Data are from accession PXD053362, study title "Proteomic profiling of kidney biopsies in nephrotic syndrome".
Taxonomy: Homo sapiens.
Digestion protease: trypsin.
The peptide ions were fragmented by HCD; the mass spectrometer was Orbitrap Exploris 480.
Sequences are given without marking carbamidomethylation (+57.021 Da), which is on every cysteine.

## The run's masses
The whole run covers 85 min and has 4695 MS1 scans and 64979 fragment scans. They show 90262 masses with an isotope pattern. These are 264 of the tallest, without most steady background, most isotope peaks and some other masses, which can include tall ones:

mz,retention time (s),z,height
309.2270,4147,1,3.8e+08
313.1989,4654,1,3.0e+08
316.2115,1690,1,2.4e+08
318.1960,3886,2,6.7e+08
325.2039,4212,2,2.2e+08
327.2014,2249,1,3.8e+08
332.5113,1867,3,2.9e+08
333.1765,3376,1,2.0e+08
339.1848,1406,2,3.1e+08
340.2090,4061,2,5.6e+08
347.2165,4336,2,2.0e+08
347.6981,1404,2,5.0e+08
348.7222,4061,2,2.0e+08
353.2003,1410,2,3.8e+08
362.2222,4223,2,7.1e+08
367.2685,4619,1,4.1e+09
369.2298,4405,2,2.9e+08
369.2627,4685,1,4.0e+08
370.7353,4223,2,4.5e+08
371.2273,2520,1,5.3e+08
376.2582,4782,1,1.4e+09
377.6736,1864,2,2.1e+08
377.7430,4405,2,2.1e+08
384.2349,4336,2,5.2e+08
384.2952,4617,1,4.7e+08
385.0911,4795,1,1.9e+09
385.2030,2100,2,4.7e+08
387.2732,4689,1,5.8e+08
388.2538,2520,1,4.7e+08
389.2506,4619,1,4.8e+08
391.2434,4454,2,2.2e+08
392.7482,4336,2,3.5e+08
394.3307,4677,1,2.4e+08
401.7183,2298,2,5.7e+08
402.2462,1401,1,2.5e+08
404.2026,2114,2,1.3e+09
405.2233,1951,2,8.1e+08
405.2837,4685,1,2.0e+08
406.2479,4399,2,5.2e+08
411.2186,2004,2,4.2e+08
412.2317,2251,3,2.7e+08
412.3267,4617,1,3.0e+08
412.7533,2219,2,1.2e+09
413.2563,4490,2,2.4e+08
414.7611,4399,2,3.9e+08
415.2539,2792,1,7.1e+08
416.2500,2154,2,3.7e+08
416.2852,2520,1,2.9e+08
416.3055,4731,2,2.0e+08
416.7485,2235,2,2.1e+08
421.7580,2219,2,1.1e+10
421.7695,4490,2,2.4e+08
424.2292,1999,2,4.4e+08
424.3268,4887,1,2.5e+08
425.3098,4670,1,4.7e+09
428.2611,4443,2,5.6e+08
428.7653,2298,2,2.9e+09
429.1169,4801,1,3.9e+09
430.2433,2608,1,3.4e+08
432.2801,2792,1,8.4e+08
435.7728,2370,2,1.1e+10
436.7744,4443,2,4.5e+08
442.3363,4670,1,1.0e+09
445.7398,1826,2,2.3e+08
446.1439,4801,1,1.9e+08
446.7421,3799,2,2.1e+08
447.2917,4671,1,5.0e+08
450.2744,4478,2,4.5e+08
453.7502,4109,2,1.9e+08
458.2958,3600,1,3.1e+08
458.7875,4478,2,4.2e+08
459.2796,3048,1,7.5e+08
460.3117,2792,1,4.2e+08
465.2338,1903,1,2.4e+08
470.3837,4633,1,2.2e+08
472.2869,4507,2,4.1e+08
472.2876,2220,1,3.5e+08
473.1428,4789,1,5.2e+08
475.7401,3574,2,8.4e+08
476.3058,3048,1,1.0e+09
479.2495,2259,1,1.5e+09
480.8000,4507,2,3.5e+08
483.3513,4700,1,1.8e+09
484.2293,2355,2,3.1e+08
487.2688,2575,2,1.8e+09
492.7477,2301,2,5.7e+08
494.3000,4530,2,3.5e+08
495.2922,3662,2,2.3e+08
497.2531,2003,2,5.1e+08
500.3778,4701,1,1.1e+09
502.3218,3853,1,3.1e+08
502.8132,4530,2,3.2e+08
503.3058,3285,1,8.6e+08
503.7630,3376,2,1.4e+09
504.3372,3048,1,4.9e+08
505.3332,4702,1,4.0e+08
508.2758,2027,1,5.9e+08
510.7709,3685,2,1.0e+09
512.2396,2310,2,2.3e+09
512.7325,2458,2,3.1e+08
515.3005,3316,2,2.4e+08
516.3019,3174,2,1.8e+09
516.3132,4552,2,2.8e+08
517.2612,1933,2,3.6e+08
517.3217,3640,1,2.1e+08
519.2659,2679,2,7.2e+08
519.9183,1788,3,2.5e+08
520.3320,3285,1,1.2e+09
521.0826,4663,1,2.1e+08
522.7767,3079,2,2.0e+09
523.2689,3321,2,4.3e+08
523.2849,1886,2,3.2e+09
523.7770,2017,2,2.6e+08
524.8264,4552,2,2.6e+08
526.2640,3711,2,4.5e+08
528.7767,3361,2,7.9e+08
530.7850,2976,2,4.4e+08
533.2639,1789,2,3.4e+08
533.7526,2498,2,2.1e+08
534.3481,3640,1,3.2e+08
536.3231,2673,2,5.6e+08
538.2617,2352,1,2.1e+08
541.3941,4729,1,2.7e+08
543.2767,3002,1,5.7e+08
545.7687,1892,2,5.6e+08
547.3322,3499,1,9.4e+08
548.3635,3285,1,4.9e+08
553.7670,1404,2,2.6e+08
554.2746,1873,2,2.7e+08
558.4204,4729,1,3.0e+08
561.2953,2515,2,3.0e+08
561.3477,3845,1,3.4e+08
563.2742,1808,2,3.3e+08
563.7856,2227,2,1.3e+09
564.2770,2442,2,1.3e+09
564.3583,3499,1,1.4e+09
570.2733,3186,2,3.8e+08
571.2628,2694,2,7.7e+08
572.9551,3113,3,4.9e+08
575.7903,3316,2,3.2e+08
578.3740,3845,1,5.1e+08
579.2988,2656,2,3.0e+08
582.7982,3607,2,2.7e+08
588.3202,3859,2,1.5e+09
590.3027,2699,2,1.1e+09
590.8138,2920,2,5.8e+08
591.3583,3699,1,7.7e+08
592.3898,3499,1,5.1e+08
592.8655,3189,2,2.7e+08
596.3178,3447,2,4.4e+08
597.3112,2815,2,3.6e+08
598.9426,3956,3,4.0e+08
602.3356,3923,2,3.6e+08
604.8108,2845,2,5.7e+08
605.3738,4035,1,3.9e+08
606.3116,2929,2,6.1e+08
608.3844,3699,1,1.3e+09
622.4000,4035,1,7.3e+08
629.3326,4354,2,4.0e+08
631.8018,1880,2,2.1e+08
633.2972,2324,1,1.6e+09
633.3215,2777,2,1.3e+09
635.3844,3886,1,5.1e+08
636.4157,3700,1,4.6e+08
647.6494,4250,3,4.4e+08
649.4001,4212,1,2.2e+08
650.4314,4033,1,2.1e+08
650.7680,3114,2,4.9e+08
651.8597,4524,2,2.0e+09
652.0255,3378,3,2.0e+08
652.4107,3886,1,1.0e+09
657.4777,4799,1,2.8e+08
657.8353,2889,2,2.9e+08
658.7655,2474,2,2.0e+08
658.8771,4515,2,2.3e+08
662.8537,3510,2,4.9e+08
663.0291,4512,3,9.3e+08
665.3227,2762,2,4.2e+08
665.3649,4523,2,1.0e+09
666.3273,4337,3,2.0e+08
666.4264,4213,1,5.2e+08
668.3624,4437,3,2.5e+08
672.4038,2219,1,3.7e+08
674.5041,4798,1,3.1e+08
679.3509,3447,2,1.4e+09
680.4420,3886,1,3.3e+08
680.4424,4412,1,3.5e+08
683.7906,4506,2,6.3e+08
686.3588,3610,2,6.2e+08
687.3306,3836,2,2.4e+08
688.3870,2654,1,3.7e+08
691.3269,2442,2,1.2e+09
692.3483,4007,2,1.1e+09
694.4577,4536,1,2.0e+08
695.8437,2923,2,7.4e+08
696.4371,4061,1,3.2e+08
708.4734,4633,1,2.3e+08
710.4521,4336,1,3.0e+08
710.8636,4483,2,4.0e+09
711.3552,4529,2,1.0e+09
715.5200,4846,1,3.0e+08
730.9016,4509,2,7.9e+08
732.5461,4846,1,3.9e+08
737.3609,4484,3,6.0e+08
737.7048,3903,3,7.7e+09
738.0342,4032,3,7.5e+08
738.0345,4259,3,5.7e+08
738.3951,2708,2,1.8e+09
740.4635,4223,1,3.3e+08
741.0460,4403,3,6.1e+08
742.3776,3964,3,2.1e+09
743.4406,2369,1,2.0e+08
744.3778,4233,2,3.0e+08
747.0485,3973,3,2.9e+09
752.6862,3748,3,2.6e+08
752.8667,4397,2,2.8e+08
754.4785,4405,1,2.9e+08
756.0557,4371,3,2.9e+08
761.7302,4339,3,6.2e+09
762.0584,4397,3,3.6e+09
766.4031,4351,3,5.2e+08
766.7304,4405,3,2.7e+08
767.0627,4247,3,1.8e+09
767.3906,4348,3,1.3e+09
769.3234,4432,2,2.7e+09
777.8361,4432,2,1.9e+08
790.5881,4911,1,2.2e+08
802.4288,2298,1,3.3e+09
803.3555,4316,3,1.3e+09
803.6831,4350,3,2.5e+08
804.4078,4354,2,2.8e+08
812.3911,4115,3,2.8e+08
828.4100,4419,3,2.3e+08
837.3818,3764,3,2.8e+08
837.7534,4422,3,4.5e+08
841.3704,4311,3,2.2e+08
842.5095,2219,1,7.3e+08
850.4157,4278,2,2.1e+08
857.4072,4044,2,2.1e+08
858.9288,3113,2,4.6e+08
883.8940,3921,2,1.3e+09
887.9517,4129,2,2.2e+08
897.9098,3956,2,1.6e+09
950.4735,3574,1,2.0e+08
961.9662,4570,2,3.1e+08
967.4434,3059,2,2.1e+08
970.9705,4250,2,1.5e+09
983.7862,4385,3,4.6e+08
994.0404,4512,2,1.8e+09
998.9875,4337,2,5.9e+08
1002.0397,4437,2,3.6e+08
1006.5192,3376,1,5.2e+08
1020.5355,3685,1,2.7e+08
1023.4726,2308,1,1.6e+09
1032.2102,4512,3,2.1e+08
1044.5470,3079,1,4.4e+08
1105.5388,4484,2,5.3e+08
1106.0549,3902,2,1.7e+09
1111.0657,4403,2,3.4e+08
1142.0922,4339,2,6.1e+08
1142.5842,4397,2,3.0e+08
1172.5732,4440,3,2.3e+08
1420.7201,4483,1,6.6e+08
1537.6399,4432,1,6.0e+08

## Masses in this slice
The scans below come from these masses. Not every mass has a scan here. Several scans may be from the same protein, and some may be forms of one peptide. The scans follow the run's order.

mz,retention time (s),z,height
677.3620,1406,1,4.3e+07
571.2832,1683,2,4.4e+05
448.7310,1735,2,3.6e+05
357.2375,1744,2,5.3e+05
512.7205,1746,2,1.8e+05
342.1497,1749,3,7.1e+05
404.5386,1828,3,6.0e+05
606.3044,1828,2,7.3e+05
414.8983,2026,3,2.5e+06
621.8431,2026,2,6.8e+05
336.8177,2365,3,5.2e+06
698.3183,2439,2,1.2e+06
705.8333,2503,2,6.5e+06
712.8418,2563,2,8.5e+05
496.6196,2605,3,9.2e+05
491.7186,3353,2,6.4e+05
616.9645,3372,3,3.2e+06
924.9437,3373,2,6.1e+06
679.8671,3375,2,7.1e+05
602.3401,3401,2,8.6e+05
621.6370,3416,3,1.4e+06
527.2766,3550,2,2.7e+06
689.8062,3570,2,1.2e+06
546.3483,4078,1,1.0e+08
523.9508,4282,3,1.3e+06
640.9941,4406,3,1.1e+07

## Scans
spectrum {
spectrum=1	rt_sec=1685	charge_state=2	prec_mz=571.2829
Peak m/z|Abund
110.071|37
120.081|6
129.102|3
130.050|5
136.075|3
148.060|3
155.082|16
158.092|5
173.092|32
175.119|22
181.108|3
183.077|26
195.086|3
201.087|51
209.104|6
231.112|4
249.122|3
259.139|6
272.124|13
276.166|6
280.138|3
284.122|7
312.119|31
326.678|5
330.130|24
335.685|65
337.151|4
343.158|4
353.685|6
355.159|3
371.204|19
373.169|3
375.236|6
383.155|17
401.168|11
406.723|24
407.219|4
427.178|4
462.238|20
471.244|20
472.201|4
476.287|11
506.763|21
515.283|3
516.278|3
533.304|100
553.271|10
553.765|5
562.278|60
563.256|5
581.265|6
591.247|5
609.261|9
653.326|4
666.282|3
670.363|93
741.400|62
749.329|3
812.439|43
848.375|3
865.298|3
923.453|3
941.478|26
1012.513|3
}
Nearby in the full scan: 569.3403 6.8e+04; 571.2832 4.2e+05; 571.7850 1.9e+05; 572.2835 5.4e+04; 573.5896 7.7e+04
Fragment ions:
110.071	imm. H
158.092	y1-NH3
173.092	a2
175.119	y1
181.108	internal AH-CO
183.077	b2-H2O
195.086	internal HG
201.087	b2
209.104	internal AH
259.139	y2-NH3
272.124	internal AEA
276.166	y2
312.119	b3-H2O
326.678	y6-H2O^2
330.130	b3
335.685	y6^2
371.204	y7^2
373.169	a4
375.236	y3
383.155	b4-H2O
401.168	b4
406.723	y8^2
462.238	y9-H2O^2
471.244	y9^2
472.201	b5
476.287	y4
506.763	y10^2
516.278	y5-NH3
533.304	y5
562.278	prec-H2O^2
581.265	a6
591.247	b6-H2O
609.261	b6
666.282	b7
670.363	y6
741.400	y7
749.329	b8-H2O
812.439	y8
941.478	y9
1012.513	y10
Possible identities:
- EAEAAHGTVTR (high)

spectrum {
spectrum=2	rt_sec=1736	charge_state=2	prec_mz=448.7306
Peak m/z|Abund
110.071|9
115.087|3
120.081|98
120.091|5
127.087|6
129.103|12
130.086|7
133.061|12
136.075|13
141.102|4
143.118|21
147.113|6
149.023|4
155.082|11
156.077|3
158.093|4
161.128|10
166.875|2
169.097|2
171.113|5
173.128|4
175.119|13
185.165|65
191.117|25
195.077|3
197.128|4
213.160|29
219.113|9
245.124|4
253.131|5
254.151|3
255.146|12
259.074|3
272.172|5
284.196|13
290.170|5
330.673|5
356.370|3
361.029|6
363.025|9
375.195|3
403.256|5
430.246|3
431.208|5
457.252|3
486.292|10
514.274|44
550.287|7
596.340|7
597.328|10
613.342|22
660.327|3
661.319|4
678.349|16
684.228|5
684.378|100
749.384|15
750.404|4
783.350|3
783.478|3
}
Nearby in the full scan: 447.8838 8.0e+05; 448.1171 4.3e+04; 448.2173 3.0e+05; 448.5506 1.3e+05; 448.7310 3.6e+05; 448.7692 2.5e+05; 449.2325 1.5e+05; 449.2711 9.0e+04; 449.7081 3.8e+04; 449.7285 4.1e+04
Fragment ions:
120.081	imm. F
129.103	y1-H2O
130.086	y1-NH3
147.113	y1
191.117	a2
219.113	b2
290.170	y2
330.673	y5-H2O^2
375.195	y6^2
403.256	y3
486.292	y4-CH4SO
550.287	y4
661.319	y5-NH3
678.349	y5
749.384	y6
Possible identities:
- FAQM(ox)LE(me)K (medium)

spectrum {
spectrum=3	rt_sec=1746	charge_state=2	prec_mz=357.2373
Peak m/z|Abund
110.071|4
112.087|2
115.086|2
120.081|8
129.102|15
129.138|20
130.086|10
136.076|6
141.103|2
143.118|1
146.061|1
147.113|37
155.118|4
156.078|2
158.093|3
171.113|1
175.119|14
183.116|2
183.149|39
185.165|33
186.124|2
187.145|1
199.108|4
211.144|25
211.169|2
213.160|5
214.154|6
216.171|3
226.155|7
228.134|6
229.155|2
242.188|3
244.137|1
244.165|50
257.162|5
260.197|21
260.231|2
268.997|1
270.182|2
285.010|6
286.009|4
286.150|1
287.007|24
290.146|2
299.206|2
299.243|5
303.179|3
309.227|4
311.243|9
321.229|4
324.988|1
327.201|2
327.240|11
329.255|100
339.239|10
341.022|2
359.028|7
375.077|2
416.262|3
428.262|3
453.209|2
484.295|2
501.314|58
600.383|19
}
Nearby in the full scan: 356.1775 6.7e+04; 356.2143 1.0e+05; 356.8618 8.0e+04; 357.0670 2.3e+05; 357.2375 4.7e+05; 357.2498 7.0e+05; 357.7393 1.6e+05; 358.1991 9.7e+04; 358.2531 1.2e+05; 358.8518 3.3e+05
Fragment ions:
112.087	imm. R-NH3
158.093	y1-NH3
175.119	y1
185.165	a2
213.160	b2
228.134	internal VGA
242.188	a3
257.162	y2-NH3
270.182	b3
327.201	internal VGAV
501.314	y5
600.383	y6
Possible identities:
- IVGAVVR (fairly high)

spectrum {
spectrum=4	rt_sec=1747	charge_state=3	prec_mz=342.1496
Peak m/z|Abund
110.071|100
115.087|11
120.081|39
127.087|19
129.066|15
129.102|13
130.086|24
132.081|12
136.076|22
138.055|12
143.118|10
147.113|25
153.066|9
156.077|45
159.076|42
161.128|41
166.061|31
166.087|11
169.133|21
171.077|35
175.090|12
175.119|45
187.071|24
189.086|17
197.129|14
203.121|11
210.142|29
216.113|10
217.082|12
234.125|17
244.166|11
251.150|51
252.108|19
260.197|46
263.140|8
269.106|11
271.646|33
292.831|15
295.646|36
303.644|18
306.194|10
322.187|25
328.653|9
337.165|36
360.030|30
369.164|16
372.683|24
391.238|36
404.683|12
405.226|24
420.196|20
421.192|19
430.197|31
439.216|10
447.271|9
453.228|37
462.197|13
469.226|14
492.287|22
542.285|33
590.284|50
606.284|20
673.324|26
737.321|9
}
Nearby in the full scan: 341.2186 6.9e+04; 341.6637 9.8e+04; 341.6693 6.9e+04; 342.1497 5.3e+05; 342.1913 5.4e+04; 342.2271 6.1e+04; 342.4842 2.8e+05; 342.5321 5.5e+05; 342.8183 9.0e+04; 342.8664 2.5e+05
Fragment ions:
110.071	imm. H
120.081	imm. F
175.119	y1
189.086	a2
217.082	b2
295.646	y4^2
322.187	y2
337.165	y5-CH4SO^2
369.164	y5^2
372.683	y6-CH4SO^2
404.683	y6^2
430.197	y7-CH4SO^2
453.228	y3
462.197	y7^2
590.284	y4
673.324	y5-CH4SO
737.321	y5
Possible identities:
- TDAM(ox)HMFR (fairly high)
- TDAMHM(ox)FR (very low)
Too few site-determining ions to place the modification firmly.

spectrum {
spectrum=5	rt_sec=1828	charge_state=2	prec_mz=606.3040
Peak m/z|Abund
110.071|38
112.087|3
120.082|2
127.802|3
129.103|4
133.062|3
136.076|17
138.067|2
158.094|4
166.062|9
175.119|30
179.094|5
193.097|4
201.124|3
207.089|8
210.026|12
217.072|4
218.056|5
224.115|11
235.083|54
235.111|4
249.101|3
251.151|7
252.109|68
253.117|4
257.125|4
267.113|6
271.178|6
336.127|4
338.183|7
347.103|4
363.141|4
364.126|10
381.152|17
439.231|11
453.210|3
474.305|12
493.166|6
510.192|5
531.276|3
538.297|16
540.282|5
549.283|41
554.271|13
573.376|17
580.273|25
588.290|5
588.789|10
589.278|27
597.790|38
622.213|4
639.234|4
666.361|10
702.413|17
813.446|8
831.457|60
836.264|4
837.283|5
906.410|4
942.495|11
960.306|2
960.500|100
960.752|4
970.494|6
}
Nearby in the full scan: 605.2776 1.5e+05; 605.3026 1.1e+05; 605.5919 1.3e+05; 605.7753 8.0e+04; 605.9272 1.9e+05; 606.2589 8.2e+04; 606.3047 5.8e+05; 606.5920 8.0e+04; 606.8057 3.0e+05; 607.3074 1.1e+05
Fragment ions:
110.071	imm. H
112.087	imm. R-NH3
158.094	y1-NH3
175.119	y1
224.115	a2
235.083	b2-NH3
252.109	b2
271.178	y2-NH3
363.141	b3-H2O
364.126	b3-NH3
381.152	b3
474.305	y4
493.166	b4-NH3
510.192	b4
540.282	y9-H2O^2
549.283	y9^2
573.376	y5
597.790	prec-NH3^2
622.213	b5-NH3
639.234	b5
702.413	y6
813.446	y7-H2O
831.457	y7
942.495	y8-H2O
960.500	y8
Possible identities:
- NHEEEVSVLR (high)

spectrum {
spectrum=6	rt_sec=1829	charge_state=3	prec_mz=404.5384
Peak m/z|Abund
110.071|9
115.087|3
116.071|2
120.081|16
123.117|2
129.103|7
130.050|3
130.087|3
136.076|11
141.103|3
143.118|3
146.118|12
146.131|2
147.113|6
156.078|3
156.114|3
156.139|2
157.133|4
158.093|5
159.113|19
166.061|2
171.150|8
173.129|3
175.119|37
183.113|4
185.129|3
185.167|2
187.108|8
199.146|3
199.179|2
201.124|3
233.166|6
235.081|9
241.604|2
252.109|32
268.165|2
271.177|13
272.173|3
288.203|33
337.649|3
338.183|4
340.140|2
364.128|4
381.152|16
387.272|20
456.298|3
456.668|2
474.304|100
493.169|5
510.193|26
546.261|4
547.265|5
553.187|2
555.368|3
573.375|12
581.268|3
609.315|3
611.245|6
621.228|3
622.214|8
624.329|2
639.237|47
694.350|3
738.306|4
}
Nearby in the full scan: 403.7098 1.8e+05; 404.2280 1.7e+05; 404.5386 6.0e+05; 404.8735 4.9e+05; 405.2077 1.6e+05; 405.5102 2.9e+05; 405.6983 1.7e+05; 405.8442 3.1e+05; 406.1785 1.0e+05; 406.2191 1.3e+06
Same neutral mass as scan 5, in a different charge state and at about the same time. Recurring here: that scan's b2, b3, b4, b5, y1, y4 and y5.
Fragment ions:
110.071	imm. H
158.093	y1-NH3
159.113	internal VS-CO
175.119	y1
187.108	internal VS
235.081	b2-NH3
252.109	b2
271.177	y2-NH3
288.203	y2
364.128	b3-NH3
381.152	b3
387.272	y3
474.304	y4
493.169	b4-NH3
510.193	b4
573.375	y5
611.245	a5
621.228	b5-H2O
622.214	b5-NH3
639.237	b5
738.306	b6
Possible identities:
- NHEEEVSVLR (high)

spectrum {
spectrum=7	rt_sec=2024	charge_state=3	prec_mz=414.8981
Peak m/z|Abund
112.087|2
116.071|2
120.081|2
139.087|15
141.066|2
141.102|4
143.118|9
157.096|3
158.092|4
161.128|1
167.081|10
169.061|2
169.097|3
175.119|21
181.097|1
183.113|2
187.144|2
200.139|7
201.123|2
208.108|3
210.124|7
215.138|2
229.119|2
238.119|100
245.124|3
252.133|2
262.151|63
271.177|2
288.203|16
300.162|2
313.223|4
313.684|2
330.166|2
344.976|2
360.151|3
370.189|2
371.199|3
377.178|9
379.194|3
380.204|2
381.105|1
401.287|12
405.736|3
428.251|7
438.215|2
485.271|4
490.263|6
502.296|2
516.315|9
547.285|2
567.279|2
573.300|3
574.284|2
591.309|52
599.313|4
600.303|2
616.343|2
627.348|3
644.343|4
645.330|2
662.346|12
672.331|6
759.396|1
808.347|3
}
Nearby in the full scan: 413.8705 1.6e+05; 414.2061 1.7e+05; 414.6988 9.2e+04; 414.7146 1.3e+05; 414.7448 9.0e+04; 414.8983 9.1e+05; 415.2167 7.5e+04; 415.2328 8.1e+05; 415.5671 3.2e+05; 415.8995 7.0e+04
Fragment ions:
112.087	imm. R-NH3
158.092	y1-NH3
175.119	y1
183.113	b2-NH3
200.139	b2
271.177	y2-NH3
288.203	y2
300.162	b6^2
313.223	b3
313.684	y5-H2O^2
371.199	y6-NH3^2
401.287	y3
428.251	b4
485.271	b5
516.315	y4
599.313	b6
627.348	y5-NH3
Possible identities:
- GK(me)LDGNQDLIR (fairly high)

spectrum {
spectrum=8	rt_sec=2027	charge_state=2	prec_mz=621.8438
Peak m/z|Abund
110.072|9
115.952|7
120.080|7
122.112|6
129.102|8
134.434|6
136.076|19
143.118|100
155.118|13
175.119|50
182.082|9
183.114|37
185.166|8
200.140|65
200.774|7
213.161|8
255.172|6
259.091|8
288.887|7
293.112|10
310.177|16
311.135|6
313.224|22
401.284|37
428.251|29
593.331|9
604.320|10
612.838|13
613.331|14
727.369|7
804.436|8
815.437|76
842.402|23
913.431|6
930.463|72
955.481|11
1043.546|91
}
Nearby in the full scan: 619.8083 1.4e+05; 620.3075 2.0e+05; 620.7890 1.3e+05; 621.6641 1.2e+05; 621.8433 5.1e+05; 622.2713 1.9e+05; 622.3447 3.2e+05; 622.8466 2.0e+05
Same neutral mass as scan 7, in a different charge state and at about the same time. Shared peaks include scan 7's b2, b3, b4, y1 and y3.
Fragment ions:
175.119	y1
183.114	b2-NH3
200.140	b2
313.224	b3
401.284	y3
428.251	b4
593.331	y10^2
612.838	prec-H2O^2
613.331	prec-NH3^2
727.369	b7
815.437	y7
842.402	b8
913.431	y8-NH3
930.463	y8
955.481	b9
1043.546	y9
Possible identities:
- GK(me)LDGNQDLIR (fairly high)

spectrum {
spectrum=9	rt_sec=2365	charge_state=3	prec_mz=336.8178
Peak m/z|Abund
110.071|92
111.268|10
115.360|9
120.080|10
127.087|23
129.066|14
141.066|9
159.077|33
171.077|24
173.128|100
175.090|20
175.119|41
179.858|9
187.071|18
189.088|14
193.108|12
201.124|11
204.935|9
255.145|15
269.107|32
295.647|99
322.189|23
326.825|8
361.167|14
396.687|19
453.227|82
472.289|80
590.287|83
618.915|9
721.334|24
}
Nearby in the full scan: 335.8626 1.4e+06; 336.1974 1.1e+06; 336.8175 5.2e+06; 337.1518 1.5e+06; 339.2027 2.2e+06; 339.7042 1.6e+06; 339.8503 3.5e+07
Against scan 4, this peptide measures about 16.00 Da lighter. The peaks in common include scan 4's y1, y2, y3, y4 and y4^2. Shifted by that mass, divided by the ion's charge: that scan's y5 to 721.334, y5^2 to 361.167, y6^2 to 396.687.
Fragment ions:
110.071	imm. H
120.080	imm. F
159.077	internal DA-CO
175.119	y1
187.071	internal DA
189.088	a2
269.107	internal MH
295.647	y4^2
322.189	y2
361.167	y5^2
396.687	y6^2
453.227	y3
590.287	y4
721.334	y5
Possible identities:
- TDAMHMFR (high)

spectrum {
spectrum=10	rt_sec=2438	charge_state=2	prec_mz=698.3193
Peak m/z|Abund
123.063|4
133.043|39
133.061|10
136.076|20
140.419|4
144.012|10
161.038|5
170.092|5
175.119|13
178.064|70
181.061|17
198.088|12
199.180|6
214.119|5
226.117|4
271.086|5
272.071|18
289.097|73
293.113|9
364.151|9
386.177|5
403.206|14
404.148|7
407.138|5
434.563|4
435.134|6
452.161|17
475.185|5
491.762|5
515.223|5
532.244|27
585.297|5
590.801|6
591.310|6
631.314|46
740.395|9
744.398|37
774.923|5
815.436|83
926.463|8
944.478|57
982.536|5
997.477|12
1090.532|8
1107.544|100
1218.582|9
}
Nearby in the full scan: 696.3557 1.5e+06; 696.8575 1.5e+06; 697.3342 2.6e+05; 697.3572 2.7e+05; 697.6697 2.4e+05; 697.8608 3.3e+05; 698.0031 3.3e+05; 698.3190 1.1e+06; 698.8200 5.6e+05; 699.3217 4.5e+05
Fragment ions:
133.043	a1
136.076	imm. Y
175.119	y1
271.086	b2-H2O
272.071	b2-NH3
289.097	b2
293.113	internal YE
364.151	internal YEA
386.177	y3-NH3
403.206	y3
435.134	b3-NH3
452.161	b3
515.223	y4-NH3
532.244	y4
631.314	y5
744.398	y6
815.436	y7
926.463	y8-H2O
944.478	y8
1107.544	y9
1218.582	y10-NH3
Possible identities:
- CQYEALVENNR (high)

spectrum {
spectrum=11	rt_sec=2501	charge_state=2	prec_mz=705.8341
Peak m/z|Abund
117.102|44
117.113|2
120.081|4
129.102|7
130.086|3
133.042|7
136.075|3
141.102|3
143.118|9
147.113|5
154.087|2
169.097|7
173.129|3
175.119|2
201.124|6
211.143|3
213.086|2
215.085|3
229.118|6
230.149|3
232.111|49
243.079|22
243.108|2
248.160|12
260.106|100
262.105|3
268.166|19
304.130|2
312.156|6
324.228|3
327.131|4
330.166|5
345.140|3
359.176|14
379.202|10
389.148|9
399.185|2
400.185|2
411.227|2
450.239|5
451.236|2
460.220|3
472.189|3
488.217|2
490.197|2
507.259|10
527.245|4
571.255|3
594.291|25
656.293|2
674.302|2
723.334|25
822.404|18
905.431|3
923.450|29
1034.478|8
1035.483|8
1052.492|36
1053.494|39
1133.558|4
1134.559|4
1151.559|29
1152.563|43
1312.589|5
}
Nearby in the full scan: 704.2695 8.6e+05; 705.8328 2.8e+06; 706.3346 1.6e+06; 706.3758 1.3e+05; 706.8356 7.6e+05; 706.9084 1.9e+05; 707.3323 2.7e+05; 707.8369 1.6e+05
Fragment ions:
129.102	y1-H2O
130.086	y1-NH3
133.042	imm. C(cam)
147.113	y1
173.129	internal TV-CO
201.124	internal TV
229.118	internal VE
230.149	y2-H2O
232.111	a2
248.160	y2
260.106	b2
304.130	internal AMT
312.156	internal VET-H2O
330.166	internal VET
345.140	internal ESGA
359.176	b3
379.202	y3
389.148	internal CVE
450.239	y4
460.220	a4
488.217	b4
490.197	internal CVET
507.259	y5
571.255	b5-H2O
594.291	y6
656.293	y12^2
723.334	y7
822.404	y8
905.431	y9-H2O
923.450	y9
1034.478	y10-H2O
1035.483	y10-H2O M+1
1052.492	y10
1053.494	y10 M+1
1133.558	y11-H2O
1134.559	y11-H2O M+1
1151.559	y11
Possible identities:
- VCVETVESGAMTK (high)

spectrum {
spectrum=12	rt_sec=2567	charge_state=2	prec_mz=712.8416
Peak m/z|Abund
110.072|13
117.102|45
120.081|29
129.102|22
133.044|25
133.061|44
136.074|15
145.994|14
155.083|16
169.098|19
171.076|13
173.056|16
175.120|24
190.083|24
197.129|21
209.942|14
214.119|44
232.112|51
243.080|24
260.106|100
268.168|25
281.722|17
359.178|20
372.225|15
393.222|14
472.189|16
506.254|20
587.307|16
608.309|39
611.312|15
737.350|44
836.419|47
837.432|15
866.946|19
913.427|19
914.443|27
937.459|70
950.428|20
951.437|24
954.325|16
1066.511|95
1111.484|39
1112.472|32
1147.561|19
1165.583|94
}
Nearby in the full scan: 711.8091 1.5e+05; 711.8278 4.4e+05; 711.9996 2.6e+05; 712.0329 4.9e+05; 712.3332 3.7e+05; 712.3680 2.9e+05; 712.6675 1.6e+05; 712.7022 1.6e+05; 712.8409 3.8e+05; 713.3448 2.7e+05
Fragment ions: -
Possible identities: unassigned

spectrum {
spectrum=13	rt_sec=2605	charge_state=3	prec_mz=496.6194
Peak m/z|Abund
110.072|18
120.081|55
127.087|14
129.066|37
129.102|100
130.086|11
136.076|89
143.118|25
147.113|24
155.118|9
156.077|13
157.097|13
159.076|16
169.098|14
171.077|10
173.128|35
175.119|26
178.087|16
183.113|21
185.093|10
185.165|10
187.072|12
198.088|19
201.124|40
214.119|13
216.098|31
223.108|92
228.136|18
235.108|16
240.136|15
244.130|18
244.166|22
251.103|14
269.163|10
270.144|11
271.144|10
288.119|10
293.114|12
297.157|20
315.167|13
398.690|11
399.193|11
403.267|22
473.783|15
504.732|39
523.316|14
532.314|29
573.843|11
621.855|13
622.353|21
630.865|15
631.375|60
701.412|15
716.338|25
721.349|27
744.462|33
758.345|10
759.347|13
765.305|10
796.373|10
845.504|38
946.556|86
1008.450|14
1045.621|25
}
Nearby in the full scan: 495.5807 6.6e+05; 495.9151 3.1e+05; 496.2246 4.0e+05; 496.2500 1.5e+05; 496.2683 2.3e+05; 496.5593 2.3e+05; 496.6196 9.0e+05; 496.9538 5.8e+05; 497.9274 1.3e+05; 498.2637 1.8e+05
Fragment ions:
129.066	b2
129.102	y1-H2O
130.086	y1-NH3
147.113	y1
228.136	b3
297.157	internal VNT-H2O
315.167	internal VNT
403.267	y3
473.783	y8^2
523.316	y9^2
532.314	y4
573.843	y10^2
621.855	y11-H2O^2
622.353	y11-NH3^2
630.865	y11^2
631.375	y5
744.462	y6
845.504	y7
946.556	y8
1045.621	y9
Possible identities:
- AGVNTVTTLVENK(me)K (fairly high)

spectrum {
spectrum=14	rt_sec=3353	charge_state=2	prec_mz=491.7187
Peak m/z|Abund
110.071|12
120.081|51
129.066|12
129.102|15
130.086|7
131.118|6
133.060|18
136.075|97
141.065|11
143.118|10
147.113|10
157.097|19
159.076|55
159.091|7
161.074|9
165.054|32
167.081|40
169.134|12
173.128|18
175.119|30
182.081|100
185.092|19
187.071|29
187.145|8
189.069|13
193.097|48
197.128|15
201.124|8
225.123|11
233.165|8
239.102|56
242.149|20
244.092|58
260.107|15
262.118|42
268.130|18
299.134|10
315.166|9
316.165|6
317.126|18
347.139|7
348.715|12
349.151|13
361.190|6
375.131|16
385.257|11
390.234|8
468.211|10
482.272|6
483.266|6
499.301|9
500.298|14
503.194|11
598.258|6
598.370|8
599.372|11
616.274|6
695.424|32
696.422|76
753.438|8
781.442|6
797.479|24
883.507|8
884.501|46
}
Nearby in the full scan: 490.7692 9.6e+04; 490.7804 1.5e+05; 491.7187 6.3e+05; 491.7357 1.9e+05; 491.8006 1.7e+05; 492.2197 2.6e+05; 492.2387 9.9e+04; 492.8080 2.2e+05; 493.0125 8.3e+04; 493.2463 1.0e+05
Fragment ions:
136.075	imm. Y
159.076	a2
182.081	y1
187.071	b2
239.102	y2
244.092	b3
260.107	internal AGM
317.126	internal GMQ
347.139	a4
349.151	y3-H2O
375.131	b4
503.194	b5
598.258	b6-H2O
616.274	b6
Possible identities:
- DAGMQLQGY (high)

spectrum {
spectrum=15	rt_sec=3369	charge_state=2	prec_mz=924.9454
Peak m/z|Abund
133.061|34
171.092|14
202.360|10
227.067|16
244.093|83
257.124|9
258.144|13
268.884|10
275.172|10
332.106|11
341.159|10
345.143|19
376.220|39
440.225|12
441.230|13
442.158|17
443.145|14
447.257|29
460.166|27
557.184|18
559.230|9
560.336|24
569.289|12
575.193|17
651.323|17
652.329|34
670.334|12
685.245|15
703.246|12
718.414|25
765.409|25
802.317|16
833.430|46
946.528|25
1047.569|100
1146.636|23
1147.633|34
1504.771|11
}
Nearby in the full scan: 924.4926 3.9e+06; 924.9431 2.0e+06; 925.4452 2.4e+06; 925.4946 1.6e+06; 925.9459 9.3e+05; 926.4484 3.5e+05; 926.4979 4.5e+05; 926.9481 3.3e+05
Fragment ions:
227.067	b2-NH3
244.093	b2
258.144	y2-NH3
275.172	y2
345.143	b3
376.220	y3
442.158	b4-H2O
443.145	b4-NH3
447.257	y4
460.166	b4
557.184	b5-H2O
560.336	y5
575.193	b5
685.245	b6-H2O
703.246	b6
718.414	y7
802.317	b7
833.430	y8
946.528	y9
1047.569	y10
1146.636	y11
1504.771	y14
Possible identities:
- DQTDDQVTIDSALATQK (high)

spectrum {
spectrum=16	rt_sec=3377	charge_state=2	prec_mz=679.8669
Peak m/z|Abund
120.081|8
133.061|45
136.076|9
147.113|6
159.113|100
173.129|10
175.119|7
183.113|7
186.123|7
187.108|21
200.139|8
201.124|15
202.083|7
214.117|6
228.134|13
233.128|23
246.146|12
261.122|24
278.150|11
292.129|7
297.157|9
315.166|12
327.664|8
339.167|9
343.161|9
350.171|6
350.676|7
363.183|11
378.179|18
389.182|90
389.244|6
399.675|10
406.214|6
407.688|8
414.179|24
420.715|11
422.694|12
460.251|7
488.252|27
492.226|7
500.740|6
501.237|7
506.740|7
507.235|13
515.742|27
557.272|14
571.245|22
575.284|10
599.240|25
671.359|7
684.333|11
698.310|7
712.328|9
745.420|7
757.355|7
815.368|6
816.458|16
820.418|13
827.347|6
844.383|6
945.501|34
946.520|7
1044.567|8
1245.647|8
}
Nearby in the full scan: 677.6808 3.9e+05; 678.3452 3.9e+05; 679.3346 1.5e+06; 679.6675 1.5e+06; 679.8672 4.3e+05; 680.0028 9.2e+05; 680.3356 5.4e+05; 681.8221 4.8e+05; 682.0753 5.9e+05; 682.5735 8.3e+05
Fragment ions:
173.129	a2
175.119	y1
183.113	b2-H2O
201.124	b2
297.157	b3-H2O
315.166	b3
671.359	prec-NH3^2
745.420	y6
816.458	y7
945.501	y8
1044.567	y9
1245.647	y11
Possible identities:
- ISNVEAQLSEIR (high)

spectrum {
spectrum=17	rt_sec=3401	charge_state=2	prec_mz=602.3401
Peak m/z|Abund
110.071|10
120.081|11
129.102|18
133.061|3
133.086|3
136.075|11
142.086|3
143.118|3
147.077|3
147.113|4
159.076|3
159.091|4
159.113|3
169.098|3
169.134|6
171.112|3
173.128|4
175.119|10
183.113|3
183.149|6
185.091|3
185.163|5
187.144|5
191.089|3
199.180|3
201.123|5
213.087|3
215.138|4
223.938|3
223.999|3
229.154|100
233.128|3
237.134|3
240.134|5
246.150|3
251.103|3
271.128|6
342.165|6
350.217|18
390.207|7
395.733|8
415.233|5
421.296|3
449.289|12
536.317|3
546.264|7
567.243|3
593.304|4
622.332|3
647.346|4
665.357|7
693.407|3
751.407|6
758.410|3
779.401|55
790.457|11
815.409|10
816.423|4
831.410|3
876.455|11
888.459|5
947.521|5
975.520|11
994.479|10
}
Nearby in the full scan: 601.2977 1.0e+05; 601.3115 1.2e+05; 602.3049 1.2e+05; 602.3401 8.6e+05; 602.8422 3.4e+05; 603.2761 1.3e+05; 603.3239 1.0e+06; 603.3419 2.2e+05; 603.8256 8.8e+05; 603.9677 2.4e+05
Fragment ions:
110.071	imm. H
185.163	a2
229.154	y2
237.134	internal HV
350.217	b3
390.207	b7^2
449.289	b4
536.317	b5
647.346	b6-H2O
665.357	b6
751.407	a7
779.401	b7
876.455	b8
947.521	a9
975.520	b9
Possible identities:
- VLHVSENPVPL (high)

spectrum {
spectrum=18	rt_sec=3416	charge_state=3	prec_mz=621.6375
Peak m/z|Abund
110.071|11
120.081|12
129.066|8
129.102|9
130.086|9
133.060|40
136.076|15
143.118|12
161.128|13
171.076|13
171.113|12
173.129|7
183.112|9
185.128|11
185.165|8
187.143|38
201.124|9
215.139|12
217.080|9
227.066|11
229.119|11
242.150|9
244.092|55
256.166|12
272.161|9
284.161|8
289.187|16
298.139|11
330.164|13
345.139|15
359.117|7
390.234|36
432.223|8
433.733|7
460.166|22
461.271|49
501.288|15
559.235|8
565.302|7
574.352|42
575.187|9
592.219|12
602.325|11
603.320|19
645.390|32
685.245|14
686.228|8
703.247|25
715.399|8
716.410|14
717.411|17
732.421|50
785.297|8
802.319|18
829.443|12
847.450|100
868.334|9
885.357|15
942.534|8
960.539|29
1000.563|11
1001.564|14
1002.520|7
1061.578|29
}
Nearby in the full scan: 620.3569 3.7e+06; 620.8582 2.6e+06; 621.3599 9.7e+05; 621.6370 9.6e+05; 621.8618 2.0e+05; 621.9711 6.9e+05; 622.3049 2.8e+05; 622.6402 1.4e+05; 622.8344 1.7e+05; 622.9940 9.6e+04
Fragment ions: -
Possible identities: no confident match

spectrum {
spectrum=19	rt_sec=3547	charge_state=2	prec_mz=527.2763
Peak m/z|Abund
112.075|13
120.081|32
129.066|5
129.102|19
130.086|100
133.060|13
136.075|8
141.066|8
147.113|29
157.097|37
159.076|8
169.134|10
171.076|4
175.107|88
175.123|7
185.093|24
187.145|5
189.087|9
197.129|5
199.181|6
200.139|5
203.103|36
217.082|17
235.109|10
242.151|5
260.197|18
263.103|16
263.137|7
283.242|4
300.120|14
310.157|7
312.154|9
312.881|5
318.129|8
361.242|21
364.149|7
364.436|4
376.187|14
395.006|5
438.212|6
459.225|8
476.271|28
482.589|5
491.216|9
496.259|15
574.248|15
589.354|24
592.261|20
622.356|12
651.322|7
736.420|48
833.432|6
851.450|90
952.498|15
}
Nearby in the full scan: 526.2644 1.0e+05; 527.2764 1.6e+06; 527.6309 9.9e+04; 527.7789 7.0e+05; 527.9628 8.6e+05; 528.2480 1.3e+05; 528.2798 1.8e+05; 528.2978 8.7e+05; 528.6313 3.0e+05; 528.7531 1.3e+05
Fragment ions:
120.081	imm. F
129.102	y1-H2O
130.086	y1-NH3
147.113	y1
175.107	a2
185.093	b2-H2O
189.087	internal TD-CO
203.103	b2
217.082	internal TD
235.109	internal DF-CO
260.197	y2
263.103	internal DF
300.120	b3-H2O
318.129	b3
361.242	y3
364.149	internal TDF
376.187	internal DFL
476.271	y4
491.216	internal DFLD
589.354	y5
736.420	y6
833.432	y7-H2O
851.450	y7
952.498	y8
Possible identities:
- TTDFLDTIK (high)

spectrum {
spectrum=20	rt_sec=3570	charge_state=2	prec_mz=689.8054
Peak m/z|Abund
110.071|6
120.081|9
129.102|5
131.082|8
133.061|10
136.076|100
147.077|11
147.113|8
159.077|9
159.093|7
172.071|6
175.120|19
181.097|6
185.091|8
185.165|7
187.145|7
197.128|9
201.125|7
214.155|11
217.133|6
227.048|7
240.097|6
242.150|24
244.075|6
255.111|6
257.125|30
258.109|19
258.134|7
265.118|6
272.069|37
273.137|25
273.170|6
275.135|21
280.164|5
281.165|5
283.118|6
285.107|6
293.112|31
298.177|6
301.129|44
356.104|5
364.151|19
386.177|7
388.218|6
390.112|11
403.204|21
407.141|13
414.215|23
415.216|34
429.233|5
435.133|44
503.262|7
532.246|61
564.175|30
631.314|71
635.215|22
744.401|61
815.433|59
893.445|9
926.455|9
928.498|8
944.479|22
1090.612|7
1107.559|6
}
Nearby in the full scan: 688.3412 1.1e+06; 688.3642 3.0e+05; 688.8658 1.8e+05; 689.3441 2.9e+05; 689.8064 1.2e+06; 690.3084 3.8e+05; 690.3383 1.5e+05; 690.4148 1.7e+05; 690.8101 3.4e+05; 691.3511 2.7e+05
Against scan 10, this peptide measures about 17.03 Da lighter. Recurring here: scan 10's y1, y3, y4, y5, y6, y7 and y8. Moved by the same mass: scan 10's b2 to 272.069, b3 to 435.133.
Fragment ions:
136.076	imm. Y
175.120	y1
244.075	a2
265.118	internal YE-CO
272.069	b2
293.112	internal YE
364.151	internal YEA
386.177	y3-NH3
403.204	y3
407.141	a3
435.133	b3
532.246	y4
564.175	b4
631.314	y5
635.215	b5
744.401	y6
815.433	y7
944.479	y8
Possible identities:
- CQ(-nh3)YEALVENNR (medium)

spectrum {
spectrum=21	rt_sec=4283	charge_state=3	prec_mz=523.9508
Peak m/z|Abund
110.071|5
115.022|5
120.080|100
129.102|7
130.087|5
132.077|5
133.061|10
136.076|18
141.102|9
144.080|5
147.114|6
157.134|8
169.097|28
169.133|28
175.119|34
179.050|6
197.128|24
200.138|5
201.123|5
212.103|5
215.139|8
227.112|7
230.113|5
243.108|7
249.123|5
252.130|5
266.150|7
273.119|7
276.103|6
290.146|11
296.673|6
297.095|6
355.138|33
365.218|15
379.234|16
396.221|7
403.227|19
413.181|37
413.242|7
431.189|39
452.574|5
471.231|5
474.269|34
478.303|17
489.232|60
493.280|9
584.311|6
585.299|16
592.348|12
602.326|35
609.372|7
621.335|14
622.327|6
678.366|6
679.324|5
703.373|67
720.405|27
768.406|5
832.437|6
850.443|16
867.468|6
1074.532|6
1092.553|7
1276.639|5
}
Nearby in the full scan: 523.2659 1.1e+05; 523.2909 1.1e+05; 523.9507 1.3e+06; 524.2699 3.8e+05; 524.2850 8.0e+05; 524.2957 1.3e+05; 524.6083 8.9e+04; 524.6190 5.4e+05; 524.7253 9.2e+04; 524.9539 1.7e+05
Fragment ions:
120.080	imm. F
141.102	internal PA-CO
169.097	internal PA
169.133	a2
175.119	y1
197.128	b2
212.103	internal TQ-H2O
230.113	internal TQ
243.108	internal NQ
249.123	internal FT
266.150	internal PPA
273.119	y2-NH3
290.146	y2
365.218	b4
379.234	internal PPAI
396.221	internal PAIN
403.227	y3
474.269	y4
478.303	b5
493.280	internal PPAIN
584.311	y5-H2O
585.299	y5-NH3
592.348	b6
602.326	y5
621.335	internal PPAINQ
703.373	y6
720.405	b7
832.437	y7-H2O
850.443	y7
867.468	b8
1074.532	y9-H2O
1092.553	y9
Possible identities:
- VPPAINQFTQALDR (high)

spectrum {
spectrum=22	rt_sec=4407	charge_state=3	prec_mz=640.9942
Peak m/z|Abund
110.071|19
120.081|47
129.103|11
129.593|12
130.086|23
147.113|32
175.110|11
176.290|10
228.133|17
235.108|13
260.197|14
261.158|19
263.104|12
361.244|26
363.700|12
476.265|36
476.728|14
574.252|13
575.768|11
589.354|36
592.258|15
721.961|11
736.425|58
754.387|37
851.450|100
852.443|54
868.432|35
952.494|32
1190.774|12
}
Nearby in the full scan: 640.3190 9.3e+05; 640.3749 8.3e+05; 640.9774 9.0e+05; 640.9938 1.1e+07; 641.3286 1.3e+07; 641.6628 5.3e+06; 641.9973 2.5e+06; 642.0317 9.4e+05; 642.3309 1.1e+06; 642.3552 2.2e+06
Relative to scan 19, the neutral mass is about 867.42 Da heavier. Recurring here: that scan's y1, y2, y3, y4, y5, y6, y7 and y8.
Fragment ions:
110.071	imm. H
120.081	imm. F
129.103	y1-H2O
130.086	y1-NH3
147.113	y1
228.133	b2
235.108	internal DF-CO
260.197	y2
261.158	internal FL
263.104	internal DF
361.244	y3
476.265	y4
476.728	b8-NH3^2
589.354	y5
736.425	y6
754.387	b6
851.450	y7
868.432	b7
952.494	y8
Possible identities:
- LNEHFLNTTDFLDTIK (high)

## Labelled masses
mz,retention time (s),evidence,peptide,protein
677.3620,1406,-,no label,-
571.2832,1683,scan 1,EAEAAHGTVTR,IDH2 (or a close relative)
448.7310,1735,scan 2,FAQM(ox)LE(me)K (uncertain),"IDH2, if the peptide is right"
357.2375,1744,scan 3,IVGAVVR,LRRC47
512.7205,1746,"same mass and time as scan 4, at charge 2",TDAM(ox)HMFR (site uncertain),SLC5A10
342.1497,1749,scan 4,TDAM(ox)HMFR (site uncertain),SLC5A10
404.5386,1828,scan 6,NHEEEVSVLR,"KRT36 (or a close relative), a contaminant"
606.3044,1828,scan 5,NHEEEVSVLR,"KRT36 (or a close relative), a contaminant"
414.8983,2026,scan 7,GK(me)LDGNQDLIR,IDH2
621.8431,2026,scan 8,GK(me)LDGNQDLIR,IDH2
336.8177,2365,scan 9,TDAMHMFR,SLC5A10
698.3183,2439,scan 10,CQYEALVENNR,"KRT36 (or a close relative), a contaminant"
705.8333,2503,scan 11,VCVETVESGAMTK,IDH2
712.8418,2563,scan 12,no label,-
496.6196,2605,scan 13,AGVNTVTTLVENK(me)K,RPL7A
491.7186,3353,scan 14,DAGMQLQGY,GOT2
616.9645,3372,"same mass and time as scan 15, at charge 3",DQTDDQVTIDSALATQK,IDH2
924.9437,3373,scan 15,DQTDDQVTIDSALATQK,IDH2
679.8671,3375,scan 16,ISNVEAQLSEIR,"KRT36 (or a close relative), a contaminant"
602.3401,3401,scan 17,VLHVSENPVPL,LRRC47
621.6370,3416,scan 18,no label,-
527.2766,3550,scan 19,TTDFLDTIK,IDH2
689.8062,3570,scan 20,CQ(-nh3)YEALVENNR (uncertain),"KRT36 (or a close relative), a contaminant, if the peptide is right"
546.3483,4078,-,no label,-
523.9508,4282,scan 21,VPPAINQFTQALDR,RPL7A
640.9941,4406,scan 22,LNEHFLNTTDFLDTIK,IDH2

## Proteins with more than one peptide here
- Scans 1, 7, 8, 11, 15, 19 and 22: 6 peptides of Isocitrate dehydrogenase [NADP], mitochondrial (IDH2, P48735). These scans cover residues 90-106, 343-353, 383-393, 401-413 and 427-442 of its 452 residues. 1 of the peptides could also come from a close relative. Scan 2 may belong here too.
- Scans 3 and 17: 2 peptides of Leucine-rich repeat-containing protein 47 (LRRC47, Q8N1G4). These scans cover residues 311-321 and 336-342 of its 583 residues.
- Scans 5, 6, 10 and 16: 3 peptides of Keratin, type I cuticular Ha6 (KRT36, O76013), a common contaminant. These scans cover residues 230-239, 267-277 and 355-366 of its 467 residues. Scan 20 may belong here too.
- Scans 13 and 21: 2 peptides of Large ribosomal subunit protein eL8 (RPL7A, P62424). These scans cover residues 76-89 and 138-151 of its 266 residues.